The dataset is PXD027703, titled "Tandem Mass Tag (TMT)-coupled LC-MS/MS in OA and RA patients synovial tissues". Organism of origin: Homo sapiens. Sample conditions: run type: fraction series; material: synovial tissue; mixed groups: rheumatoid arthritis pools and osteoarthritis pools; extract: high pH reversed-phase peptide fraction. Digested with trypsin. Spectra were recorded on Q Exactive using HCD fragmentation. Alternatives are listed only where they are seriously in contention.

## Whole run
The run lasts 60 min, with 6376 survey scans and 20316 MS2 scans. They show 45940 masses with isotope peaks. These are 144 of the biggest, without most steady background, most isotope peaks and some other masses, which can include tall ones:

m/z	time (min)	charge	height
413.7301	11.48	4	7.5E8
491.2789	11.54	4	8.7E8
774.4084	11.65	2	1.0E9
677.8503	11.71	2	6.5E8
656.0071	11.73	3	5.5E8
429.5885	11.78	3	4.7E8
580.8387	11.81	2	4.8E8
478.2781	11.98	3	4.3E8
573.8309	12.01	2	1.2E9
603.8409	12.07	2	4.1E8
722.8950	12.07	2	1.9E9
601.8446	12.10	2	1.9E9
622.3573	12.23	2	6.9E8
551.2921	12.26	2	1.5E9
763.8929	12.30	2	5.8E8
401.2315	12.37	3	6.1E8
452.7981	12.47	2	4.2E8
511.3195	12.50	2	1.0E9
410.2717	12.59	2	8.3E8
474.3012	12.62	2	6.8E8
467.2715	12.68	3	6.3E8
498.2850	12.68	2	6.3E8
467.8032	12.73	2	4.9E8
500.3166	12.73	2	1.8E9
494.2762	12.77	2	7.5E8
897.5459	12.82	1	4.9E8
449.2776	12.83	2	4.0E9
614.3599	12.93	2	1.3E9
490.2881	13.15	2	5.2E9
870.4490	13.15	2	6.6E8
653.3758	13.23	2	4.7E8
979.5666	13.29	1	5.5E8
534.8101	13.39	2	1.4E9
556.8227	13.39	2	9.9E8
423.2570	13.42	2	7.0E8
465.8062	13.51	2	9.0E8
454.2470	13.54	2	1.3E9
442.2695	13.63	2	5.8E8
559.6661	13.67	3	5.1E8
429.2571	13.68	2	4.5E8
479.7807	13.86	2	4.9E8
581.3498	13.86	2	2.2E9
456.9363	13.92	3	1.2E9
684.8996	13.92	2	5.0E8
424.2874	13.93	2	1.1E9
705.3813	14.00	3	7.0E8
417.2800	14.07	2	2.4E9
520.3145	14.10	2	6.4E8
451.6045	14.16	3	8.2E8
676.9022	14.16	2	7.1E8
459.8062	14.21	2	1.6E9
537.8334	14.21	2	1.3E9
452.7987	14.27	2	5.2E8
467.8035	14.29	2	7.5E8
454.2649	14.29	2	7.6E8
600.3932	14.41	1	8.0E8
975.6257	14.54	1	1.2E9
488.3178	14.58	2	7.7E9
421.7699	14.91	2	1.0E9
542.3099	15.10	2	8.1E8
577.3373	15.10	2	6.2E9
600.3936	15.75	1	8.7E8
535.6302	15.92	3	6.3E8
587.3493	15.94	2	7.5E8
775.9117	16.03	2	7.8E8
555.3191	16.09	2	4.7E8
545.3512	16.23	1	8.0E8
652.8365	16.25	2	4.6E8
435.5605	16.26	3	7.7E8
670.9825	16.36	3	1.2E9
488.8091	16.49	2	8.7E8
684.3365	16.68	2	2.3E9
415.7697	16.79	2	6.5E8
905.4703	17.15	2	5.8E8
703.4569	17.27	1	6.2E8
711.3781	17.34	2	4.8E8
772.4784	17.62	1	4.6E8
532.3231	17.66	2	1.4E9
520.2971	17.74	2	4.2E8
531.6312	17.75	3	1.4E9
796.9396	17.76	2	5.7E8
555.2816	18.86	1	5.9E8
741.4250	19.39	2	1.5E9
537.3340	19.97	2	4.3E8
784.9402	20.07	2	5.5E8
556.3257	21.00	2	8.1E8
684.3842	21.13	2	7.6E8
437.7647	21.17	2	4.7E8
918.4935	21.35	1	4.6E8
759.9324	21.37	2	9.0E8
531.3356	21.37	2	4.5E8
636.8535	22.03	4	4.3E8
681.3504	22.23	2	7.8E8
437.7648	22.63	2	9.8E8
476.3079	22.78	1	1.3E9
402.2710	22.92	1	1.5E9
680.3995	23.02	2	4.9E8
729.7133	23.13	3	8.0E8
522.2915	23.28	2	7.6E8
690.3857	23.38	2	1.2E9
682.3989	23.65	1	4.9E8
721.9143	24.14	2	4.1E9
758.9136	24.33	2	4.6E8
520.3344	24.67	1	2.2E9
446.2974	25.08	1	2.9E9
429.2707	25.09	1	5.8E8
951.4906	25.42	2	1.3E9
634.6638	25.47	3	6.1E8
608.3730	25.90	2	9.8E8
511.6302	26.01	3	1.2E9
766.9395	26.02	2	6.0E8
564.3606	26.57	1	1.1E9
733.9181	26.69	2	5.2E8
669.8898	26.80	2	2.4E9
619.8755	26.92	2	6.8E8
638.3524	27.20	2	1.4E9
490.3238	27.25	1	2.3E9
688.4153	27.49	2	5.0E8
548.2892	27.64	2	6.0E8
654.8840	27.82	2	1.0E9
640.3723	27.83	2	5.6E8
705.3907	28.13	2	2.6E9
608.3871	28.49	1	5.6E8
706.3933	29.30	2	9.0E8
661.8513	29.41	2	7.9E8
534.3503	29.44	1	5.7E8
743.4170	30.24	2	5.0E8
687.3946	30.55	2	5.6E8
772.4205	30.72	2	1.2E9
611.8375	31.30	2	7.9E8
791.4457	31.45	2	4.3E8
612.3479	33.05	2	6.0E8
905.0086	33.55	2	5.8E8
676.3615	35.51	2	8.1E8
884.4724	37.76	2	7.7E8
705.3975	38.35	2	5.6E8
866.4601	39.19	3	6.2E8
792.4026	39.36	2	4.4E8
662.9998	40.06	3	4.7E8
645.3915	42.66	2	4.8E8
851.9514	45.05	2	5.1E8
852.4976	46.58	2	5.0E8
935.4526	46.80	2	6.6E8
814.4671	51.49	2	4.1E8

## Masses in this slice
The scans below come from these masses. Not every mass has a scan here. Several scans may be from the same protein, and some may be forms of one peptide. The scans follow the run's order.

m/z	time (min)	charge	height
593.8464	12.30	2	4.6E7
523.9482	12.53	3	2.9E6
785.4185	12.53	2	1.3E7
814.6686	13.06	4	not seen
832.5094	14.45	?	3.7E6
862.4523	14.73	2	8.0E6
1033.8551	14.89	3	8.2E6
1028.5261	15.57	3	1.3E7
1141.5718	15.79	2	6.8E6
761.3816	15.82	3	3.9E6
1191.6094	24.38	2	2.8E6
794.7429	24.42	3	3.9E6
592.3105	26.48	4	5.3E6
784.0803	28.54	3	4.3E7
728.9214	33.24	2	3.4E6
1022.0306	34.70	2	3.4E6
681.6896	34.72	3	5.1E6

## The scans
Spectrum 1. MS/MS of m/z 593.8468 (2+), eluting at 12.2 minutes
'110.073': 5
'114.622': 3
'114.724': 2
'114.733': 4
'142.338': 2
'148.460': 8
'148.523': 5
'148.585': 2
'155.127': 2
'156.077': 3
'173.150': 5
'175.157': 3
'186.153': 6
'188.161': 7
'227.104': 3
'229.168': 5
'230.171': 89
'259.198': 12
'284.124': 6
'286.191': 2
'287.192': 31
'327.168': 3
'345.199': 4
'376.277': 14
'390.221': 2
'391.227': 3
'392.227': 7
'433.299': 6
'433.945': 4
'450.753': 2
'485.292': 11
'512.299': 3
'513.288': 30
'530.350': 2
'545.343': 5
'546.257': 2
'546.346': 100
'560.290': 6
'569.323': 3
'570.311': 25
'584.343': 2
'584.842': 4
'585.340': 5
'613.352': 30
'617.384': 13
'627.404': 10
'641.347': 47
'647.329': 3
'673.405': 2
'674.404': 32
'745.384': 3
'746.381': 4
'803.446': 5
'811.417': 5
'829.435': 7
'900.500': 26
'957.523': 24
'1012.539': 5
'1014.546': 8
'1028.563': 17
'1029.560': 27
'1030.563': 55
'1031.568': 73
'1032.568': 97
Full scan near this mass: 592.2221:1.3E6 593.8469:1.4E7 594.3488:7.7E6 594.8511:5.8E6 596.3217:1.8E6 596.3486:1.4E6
Ion assignments: 376.277 is y1, 433.299 is y2, 530.350 is y3, 803.446 is y6, 900.500 is y7, 450.753 is y7++, 287.192 is b1, 485.292 is b3, 811.417 is b7, 259.198 is a1, 584.842 is p-H2O++, 230.171 is whole tag, 585.340 is p-H2O++ M+1
Candidate: [+229.1629]-GPTGDPGK[+229.1629]
Confidence: 90%
Lower-ranked matches: -

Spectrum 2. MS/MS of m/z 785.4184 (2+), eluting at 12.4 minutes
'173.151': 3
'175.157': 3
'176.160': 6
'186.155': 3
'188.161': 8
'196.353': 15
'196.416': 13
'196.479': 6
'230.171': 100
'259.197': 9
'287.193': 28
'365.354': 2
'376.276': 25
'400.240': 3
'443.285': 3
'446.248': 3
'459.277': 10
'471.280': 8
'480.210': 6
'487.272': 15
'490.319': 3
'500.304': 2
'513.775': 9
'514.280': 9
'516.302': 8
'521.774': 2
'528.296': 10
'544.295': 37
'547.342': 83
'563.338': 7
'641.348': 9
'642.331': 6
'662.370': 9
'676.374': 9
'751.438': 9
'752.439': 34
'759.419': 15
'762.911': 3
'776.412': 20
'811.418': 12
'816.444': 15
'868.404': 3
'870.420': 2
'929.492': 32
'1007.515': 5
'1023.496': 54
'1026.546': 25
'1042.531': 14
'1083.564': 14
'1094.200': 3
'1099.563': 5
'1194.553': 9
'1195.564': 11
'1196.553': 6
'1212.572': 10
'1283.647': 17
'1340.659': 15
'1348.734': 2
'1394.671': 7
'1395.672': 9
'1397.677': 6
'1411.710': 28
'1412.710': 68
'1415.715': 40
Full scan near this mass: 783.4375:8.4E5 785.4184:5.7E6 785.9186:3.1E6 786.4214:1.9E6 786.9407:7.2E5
Ion assignments: 376.276 is y1, 490.319 is y2, 547.342 is y3, 662.370 is y4, 759.419 is y5, 816.444 is y6, 929.492 is y7, 1026.546 is y8, 513.775 is y8++, 1083.564 is y9, 1283.647 is y11, 642.331 is y11++, 287.193 is b1, 400.240 is b2, 487.272 is b3, 544.295 is b4, 641.348 is b5, 811.418 is b7, 1023.496 is b9, 1194.553 is b11, 259.197 is a1, 459.277 is a3, 516.302 is a4, 776.412 is p-H2O++, 480.210 is int(PP[+15.9949]GPD), 230.171 is whole tag, 514.280 is y8++ M+1, 1195.564 is b11 M+1
Candidate: [+229.1629]-GP[+15.9949]SGPP[+15.9949]GPDGNK[+229.1629]
Confidence: 90%
Lower-ranked matches: -

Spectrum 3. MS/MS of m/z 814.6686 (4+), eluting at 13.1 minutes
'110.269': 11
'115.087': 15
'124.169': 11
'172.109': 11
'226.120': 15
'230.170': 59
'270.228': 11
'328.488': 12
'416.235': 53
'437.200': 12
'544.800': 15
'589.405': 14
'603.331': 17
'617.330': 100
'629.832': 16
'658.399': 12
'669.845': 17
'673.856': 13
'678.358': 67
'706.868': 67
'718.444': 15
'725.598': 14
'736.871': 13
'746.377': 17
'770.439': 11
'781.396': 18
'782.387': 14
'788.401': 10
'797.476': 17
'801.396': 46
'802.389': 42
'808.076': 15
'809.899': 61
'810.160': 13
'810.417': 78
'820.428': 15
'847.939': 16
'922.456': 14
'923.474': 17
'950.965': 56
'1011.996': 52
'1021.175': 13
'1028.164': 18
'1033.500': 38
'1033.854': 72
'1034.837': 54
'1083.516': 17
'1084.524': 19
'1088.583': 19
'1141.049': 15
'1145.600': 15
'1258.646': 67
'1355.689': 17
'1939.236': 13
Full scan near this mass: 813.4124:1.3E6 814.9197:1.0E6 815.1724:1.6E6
Ion assignments: nothing assigned
Candidate: unknown

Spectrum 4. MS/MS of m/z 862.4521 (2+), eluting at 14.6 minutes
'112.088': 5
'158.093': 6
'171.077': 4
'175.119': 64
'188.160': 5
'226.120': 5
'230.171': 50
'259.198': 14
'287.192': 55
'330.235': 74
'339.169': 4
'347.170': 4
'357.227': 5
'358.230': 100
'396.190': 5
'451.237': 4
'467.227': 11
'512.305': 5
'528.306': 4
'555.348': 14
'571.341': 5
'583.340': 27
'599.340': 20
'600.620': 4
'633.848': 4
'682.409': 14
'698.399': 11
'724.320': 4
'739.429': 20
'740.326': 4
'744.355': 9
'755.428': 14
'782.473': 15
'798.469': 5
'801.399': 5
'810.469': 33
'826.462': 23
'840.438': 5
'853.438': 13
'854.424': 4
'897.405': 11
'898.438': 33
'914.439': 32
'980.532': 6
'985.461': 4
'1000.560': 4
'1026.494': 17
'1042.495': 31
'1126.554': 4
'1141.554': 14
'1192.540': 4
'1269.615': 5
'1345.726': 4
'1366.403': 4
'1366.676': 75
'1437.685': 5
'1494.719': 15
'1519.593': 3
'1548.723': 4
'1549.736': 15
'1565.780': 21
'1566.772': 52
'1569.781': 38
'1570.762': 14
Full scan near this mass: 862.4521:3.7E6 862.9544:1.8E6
Ion assignments: 175.119 is y1, 347.170 is y3, 744.355 is y8, 801.399 is y9, 914.439 is y10, 985.461 is y11, 1042.495 is y12, 1141.554 is y13, 1269.615 is y15, 1366.676 is y16, 287.192 is b1, 358.230 is b2, 512.305 is b4, 583.340 is b5, 682.409 is b6, 739.429 is b7, 810.469 is b8, 980.532 is b10, 158.093 is y1-NH3, 897.405 is y10-NH3, 259.198 is a1, 330.235 is a2, 555.348 is a5, 782.473 is a8, 853.438 is p-H2O++, 171.077 is int(P[+15.9949]G), 226.120 is int(APG), 339.169 is int(AP[+15.9949]GP), 396.190 is int(P[+15.9949]GPAG), 467.227 is int(P[+15.9949]GPAGA), 112.088 is immonium R-NH3, 230.171 is whole tag
Candidate: [+229.1629]-GAPGAVGAP[+15.9949]GPAGATGDR
Confidence: 75%
Lower-ranked matches: -

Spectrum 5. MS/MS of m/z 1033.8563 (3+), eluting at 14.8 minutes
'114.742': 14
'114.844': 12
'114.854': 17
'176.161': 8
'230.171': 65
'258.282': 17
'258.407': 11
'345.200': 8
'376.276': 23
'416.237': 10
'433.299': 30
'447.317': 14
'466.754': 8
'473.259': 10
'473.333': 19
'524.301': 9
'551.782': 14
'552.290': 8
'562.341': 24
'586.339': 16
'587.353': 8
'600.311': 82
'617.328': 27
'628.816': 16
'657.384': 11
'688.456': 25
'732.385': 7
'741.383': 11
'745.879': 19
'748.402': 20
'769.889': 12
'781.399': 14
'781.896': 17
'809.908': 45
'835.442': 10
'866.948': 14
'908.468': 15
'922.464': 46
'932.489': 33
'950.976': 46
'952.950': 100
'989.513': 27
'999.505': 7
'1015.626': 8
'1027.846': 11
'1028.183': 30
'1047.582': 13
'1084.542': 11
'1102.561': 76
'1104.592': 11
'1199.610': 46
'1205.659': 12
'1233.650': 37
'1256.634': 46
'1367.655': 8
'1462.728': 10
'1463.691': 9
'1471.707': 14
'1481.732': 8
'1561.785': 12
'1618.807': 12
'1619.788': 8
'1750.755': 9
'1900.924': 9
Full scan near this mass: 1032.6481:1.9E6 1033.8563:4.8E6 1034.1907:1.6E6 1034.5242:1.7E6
Ion assignments: nothing assigned
Candidate: unidentified

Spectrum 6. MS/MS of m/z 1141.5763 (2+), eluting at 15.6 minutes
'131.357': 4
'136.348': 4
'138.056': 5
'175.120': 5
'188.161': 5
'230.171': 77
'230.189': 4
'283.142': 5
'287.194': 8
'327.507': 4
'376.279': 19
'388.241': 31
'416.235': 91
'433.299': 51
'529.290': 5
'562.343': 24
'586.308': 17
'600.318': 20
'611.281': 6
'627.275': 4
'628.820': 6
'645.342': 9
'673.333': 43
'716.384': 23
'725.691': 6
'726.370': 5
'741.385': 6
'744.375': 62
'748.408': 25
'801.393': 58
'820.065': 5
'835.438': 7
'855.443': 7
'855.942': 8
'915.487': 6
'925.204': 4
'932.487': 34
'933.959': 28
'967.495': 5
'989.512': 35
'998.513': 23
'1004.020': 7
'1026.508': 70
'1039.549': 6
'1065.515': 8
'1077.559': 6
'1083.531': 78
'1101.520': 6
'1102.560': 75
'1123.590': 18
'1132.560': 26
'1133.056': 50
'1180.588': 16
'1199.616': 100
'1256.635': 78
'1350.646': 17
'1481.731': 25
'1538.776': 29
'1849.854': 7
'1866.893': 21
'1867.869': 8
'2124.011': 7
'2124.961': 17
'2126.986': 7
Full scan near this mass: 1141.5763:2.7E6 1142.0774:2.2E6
Ion assignments: 376.279 is y1, 433.299 is y2, 562.343 is y3, 748.408 is y5, 835.438 is y6, 932.487 is y7, 989.512 is y8, 1102.560 is y9, 1199.616 is y10, 600.318 is y10++, 1256.635 is y11, 628.820 is y11++, 1481.731 is y13, 741.385 is y13++, 1538.776 is y14, 1866.893 is y18, 933.959 is y18++, 287.194 is b1, 416.235 is b2, 529.290 is b3, 586.308 is b4, 673.333 is b5, 744.375 is b6, 801.393 is b7, 1026.508 is b9, 1083.531 is b10, 1180.588 is b11, 1350.646 is b13, 1849.854 is b18, 726.370 is b6-H2O, 1065.515 is b10-H2O, 388.241 is a2, 645.342 is a5, 716.384 is a6, 998.513 is a9, 1132.560 is p-H2O++, 1133.056 is p-NH3++, 283.142 is int(GPQ), 230.171 is whole tag
Candidate: [+229.1629]-GEP[+15.9949]GSAGPQGPP[+15.9949]GPSGEEGK[+229.1629]
Confidence: 90%
Lower-ranked matches: -

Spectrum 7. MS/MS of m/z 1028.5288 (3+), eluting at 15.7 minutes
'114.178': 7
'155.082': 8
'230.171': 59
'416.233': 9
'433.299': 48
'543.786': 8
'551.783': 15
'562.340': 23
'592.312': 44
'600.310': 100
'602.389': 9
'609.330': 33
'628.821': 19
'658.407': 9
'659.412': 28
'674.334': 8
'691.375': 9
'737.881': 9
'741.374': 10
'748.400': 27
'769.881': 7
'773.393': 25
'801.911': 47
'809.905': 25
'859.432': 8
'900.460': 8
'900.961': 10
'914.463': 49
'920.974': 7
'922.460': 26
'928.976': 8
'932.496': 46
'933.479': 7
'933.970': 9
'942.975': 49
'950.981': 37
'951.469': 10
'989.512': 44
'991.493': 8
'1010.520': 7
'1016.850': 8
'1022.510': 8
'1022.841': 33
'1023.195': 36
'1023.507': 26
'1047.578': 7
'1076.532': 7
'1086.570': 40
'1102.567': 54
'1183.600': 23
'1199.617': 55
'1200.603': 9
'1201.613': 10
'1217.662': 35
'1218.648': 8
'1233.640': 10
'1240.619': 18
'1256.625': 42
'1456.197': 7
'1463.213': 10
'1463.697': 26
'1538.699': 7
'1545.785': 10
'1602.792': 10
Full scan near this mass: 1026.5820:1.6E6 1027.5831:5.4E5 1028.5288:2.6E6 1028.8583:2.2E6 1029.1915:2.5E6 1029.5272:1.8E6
Compared with scan 6, this peptide measures about 801.43 Da heavier. Shared peaks include that scan's y8, y9, y10, y10++, y11, y11++, y13++ and y18++. Moved by the same mass: that scan's b6 to 1545.785 (b12 here), b7 to 1602.792 (b13 here).
Ion assignments: 433.299 is y2, 562.340 is y3, 691.375 is y4, 748.400 is y5, 932.496 is y7, 989.512 is y8, 1102.567 is y9, 551.783 is y9++, 1199.617 is y10, 600.310 is y10++, 1256.625 is y11, 628.821 is y11++, 741.374 is y13++, 769.881 is y14++, 933.970 is y18++, 416.233 is b2, 674.334 is b5, 1217.662 is b8, 609.330 is b8++, 737.881 is b11++, 1545.785 is b12, 773.393 is b12++, 1602.792 is b13, 801.911 is b13++, 914.463 is b15++, 942.975 is b16++, 991.493 is b17++, 1076.532 is b19++, 1200.603 is b8-NH3, 1022.510 is p-H2O+++, 1022.841 is p-NH3+++, 155.082 is int(GP), 230.171 is whole tag, 1201.613 is b8-NH3 M+1
Candidate: [+229.1629]-GESGNK[+229.1629]GEP[+15.9949]GSAGPQGPP[+15.9949]GPSGEEGK[+229.1629]
Confidence: 70%
Lower-ranked matches: -

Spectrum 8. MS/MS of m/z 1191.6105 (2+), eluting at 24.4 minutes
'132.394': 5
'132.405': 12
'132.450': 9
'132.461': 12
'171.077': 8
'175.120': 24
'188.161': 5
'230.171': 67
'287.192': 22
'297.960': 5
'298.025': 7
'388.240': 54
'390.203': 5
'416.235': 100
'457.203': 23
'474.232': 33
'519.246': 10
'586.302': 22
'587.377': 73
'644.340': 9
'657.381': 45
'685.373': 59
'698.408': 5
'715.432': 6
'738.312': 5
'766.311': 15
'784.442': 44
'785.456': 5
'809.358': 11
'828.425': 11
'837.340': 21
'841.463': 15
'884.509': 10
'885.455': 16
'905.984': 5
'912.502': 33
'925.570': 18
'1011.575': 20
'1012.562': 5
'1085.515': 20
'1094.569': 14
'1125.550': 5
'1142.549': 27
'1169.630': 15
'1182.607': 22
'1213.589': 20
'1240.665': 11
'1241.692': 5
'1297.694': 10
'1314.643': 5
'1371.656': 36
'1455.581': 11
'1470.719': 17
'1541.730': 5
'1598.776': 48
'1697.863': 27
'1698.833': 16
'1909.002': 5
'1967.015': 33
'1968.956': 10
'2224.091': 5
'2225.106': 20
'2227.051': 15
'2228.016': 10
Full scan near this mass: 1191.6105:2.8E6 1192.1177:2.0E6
Ion assignments: 175.120 is y1, 474.232 is y4, 644.340 is y6, 828.425 is y8, 885.455 is y9, 1085.515 is y11, 1142.549 is y12, 1213.589 is y13, 1314.643 is y14, 1371.656 is y15, 1470.719 is y16, 1541.730 is y17, 1598.776 is y18, 1697.863 is y19, 1967.015 is y22, 287.192 is b1, 416.235 is b2, 586.302 is b4, 685.373 is b5, 784.442 is b6, 841.463 is b7, 912.502 is b8, 1011.575 is b9, 1169.630 is b11, 1240.665 is b12, 1297.694 is b13, 1909.002 is b20, 457.203 is y4-NH3, 388.240 is a2, 657.381 is a5, 884.509 is a8, 1182.607 is p-H2O++, 171.077 is int(P[+15.9949]G), 230.171 is whole tag
Candidate: [+229.1629]-GEP[+15.9949]GVVGAVGTAGP[+15.9949]SGPSGLP[+15.9949]GER
Confidence: 70%
Lower-ranked matches: -

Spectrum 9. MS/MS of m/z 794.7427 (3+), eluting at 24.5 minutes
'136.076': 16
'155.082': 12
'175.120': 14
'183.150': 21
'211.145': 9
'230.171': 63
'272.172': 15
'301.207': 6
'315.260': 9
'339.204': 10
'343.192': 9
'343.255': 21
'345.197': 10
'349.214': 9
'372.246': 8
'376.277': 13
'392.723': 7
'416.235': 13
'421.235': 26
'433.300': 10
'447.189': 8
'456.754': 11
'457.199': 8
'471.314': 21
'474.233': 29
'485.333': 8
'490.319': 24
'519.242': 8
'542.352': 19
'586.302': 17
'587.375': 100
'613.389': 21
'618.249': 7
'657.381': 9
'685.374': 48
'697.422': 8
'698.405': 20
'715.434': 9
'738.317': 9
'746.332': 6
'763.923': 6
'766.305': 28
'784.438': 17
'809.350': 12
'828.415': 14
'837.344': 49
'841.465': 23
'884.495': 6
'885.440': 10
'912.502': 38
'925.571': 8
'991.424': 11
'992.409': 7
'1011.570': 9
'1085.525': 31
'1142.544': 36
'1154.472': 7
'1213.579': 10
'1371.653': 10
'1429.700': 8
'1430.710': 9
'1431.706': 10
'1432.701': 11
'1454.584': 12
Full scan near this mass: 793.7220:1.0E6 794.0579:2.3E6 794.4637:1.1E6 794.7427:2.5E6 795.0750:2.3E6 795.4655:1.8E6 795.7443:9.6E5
Ion assignments: 175.120 is y1, 474.233 is y4, 828.415 is y8, 885.440 is y9, 1085.525 is y11, 1142.544 is y12, 1213.579 is y13, 1371.653 is y15, 416.235 is b2, 586.302 is b4, 685.374 is b5, 784.438 is b6, 841.465 is b7, 912.502 is b8, 1011.570 is b9, 457.199 is y4-NH3, 657.381 is a5, 230.171 is whole tag
Candidate: [+229.1629]-GEP[+15.9949]GVVGAVGTAGP[+15.9949]SGPSGLP[+15.9949]GER
Confidence: 75%
Lower-ranked matches: -

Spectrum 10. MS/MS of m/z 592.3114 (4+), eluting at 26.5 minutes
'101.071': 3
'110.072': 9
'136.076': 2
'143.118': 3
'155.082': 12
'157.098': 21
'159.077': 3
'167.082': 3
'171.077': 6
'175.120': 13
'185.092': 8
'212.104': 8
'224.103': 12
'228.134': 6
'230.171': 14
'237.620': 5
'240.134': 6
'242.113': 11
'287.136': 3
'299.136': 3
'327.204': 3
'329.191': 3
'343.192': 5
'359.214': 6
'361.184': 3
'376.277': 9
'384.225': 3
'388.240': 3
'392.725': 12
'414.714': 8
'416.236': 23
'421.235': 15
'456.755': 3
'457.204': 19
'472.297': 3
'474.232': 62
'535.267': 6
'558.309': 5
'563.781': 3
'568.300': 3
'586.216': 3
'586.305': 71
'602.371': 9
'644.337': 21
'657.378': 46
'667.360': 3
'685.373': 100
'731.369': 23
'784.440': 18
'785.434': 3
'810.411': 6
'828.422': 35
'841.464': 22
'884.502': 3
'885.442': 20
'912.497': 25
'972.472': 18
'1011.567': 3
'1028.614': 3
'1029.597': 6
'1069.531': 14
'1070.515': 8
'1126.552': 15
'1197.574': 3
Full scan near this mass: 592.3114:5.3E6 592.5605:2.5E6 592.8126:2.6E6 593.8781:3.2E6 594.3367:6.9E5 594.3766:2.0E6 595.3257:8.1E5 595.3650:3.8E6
Ion assignments: 175.120 is y1, 361.184 is y3, 474.232 is y4, 237.620 is y4++, 644.337 is y6, 731.369 is y7, 828.422 is y8, 414.714 is y8++, 885.442 is y9, 972.472 is y10, 1069.531 is y11, 535.267 is y11++, 1126.552 is y12, 563.781 is y12++, 1197.574 is y13, 416.236 is b2, 586.305 is b4, 685.373 is b5, 784.440 is b6, 841.464 is b7, 912.497 is b8, 1011.567 is b9, 287.136 is y2-NH3, 457.204 is y4-NH3, 810.411 is y8-H2O, 568.300 is b4-H2O, 667.360 is b5-H2O, 388.240 is a2, 558.309 is a4, 657.378 is a5, 884.502 is a8, 155.082 is int(GP), 157.098 is int(GV), 159.077 is int(GT), 167.082 is int(PS-H2O), 171.077 is int(P[+15.9949]G), 185.092 is int(PS), 224.103 is int(GPS-H2O), 228.134 is int(VGA), 242.113 is int(GPS), 299.136 is int(GPSG), 327.204 is int(VVGA), 230.171 is whole tag
Candidate: [+229.1629]-GEP[+15.9949]GVVGAVGTAGPSGPSGLP[+15.9949]GER
Confidence: 75%
Lower-ranked matches: -

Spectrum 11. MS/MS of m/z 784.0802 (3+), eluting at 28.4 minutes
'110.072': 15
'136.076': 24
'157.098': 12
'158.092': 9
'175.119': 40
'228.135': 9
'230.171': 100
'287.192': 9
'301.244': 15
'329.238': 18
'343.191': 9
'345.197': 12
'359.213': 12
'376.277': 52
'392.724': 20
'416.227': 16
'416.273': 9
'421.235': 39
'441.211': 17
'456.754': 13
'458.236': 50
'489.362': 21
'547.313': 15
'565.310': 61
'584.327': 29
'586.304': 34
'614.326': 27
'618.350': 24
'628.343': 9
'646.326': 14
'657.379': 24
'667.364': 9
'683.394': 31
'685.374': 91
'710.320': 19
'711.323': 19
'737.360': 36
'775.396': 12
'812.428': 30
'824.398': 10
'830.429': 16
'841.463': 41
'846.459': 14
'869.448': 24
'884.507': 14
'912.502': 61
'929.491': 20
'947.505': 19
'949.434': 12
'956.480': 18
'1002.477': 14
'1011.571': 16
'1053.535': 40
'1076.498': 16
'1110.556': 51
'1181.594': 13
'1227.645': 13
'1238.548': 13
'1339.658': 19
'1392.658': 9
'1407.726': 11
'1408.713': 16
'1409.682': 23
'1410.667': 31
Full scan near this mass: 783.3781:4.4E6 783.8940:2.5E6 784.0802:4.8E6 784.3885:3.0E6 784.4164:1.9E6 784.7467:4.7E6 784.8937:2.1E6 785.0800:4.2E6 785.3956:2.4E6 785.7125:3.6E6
Ion assignments: 175.119 is y1, 458.236 is y4, 628.343 is y6, 812.428 is y8, 869.448 is y9, 956.480 is y10, 1053.535 is y11, 1110.556 is y12, 1181.594 is y13, 1339.658 is y15, 287.192 is b1, 586.304 is b4, 685.374 is b5, 841.463 is b7, 912.502 is b8, 1011.571 is b9, 158.092 is y1-NH3, 441.211 is y4-NH3, 667.364 is b5-H2O, 657.379 is a5, 884.507 is a8, 228.135 is int(VGA), 230.171 is whole tag
Candidate: [+229.1629]-GEP[+15.9949]GVVGAVGTAGPSGPSGLPGER
Confidence: 75%
Lower-ranked matches: -

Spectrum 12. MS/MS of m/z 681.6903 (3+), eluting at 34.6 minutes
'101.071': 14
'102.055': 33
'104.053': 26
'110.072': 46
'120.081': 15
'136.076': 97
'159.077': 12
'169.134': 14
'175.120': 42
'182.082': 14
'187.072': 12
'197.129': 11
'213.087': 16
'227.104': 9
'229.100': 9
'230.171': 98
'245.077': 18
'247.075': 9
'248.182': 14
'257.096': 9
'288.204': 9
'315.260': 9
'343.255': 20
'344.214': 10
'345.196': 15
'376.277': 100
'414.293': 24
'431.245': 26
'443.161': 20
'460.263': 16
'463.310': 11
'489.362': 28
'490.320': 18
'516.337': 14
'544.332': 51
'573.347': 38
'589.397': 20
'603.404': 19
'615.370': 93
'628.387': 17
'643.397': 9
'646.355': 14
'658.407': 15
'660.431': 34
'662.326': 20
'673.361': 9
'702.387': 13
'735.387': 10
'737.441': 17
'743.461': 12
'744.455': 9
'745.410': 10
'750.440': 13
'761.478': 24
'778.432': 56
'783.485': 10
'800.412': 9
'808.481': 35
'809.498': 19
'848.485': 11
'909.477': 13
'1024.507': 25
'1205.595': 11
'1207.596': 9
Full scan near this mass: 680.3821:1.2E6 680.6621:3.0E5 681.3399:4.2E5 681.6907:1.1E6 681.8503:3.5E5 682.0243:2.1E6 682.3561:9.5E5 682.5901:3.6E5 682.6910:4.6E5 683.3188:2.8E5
Ion assignments: 376.277 is y1, 489.362 is y2, 603.404 is y3, 660.431 is y4, 761.478 is y5, 344.214 is b1, 431.245 is b2, 544.332 is b3, 615.370 is b4, 778.432 is b5, 909.477 is b6, 1024.507 is b7, 643.397 is y4-NH3, 743.461 is y5-H2O, 744.455 is y5-NH3, 516.337 is a3, 750.440 is a5, 159.077 is int(TG), 245.077 is int(DE), 247.075 is int(MD), 102.055 is immonium E, 104.053 is immonium M, 136.076 is immonium Y, 230.171 is whole tag
Candidate: [+229.1629]-NSIAYMDEETGNLK[+229.1629]
Confidence: 99%
Lower-ranked matches: -

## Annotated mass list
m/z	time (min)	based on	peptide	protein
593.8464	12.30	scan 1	[+229.1629]-GPTGDPGK[+229.1629]	COL1A2
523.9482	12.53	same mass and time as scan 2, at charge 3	[+229.1629]-GP[+15.9949]SGPP[+15.9949]GPDGNK[+229.1629]	COL1A2
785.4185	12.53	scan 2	[+229.1629]-GP[+15.9949]SGPP[+15.9949]GPDGNK[+229.1629]	COL1A2
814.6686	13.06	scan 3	not assigned	-
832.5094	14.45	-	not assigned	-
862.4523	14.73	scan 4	[+229.1629]-GAPGAVGAP[+15.9949]GPAGATGDR (uncertain)	COL1A2, if the peptide is right
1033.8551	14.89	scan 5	not assigned	-
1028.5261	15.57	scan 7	[+229.1629]-GESGNK[+229.1629]GEP[+15.9949]GSAGPQGPP[+15.9949]GPSGEEGK[+229.1629] (uncertain)	COL1A2, if the peptide is right
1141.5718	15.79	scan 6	[+229.1629]-GEP[+15.9949]GSAGPQGPP[+15.9949]GPSGEEGK[+229.1629]	COL1A2
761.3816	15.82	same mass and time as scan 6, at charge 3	[+229.1629]-GEP[+15.9949]GSAGPQGPP[+15.9949]GPSGEEGK[+229.1629]	COL1A2
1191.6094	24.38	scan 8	[+229.1629]-GEP[+15.9949]GVVGAVGTAGP[+15.9949]SGPSGLP[+15.9949]GER (uncertain)	COL1A2, if the peptide is right
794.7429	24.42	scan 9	[+229.1629]-GEP[+15.9949]GVVGAVGTAGP[+15.9949]SGPSGLP[+15.9949]GER (uncertain)	COL1A2, if the peptide is right
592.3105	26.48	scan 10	[+229.1629]-GEP[+15.9949]GVVGAVGTAGPSGPSGLP[+15.9949]GER (uncertain)	COL1A2, if the peptide is right
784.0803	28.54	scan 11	[+229.1629]-GEP[+15.9949]GVVGAVGTAGPSGPSGLPGER (uncertain)	COL1A2, if the peptide is right
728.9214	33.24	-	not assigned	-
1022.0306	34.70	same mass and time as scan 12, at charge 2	[+229.1629]-NSIAYMDEETGNLK[+229.1629]	COL1A2
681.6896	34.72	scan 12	[+229.1629]-NSIAYMDEETGNLK[+229.1629]	COL1A2

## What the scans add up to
- Scans 1, 2, 6 and 12: 4 peptides of Collagen alpha-2(I) chain (COL1A2, P08123). These scans cover residues 361-380, 499-506, 610-621 and 1274-1287 of its 1366 residues. Scans 4, 7, 8, 9, 10 and 11 may belong here too.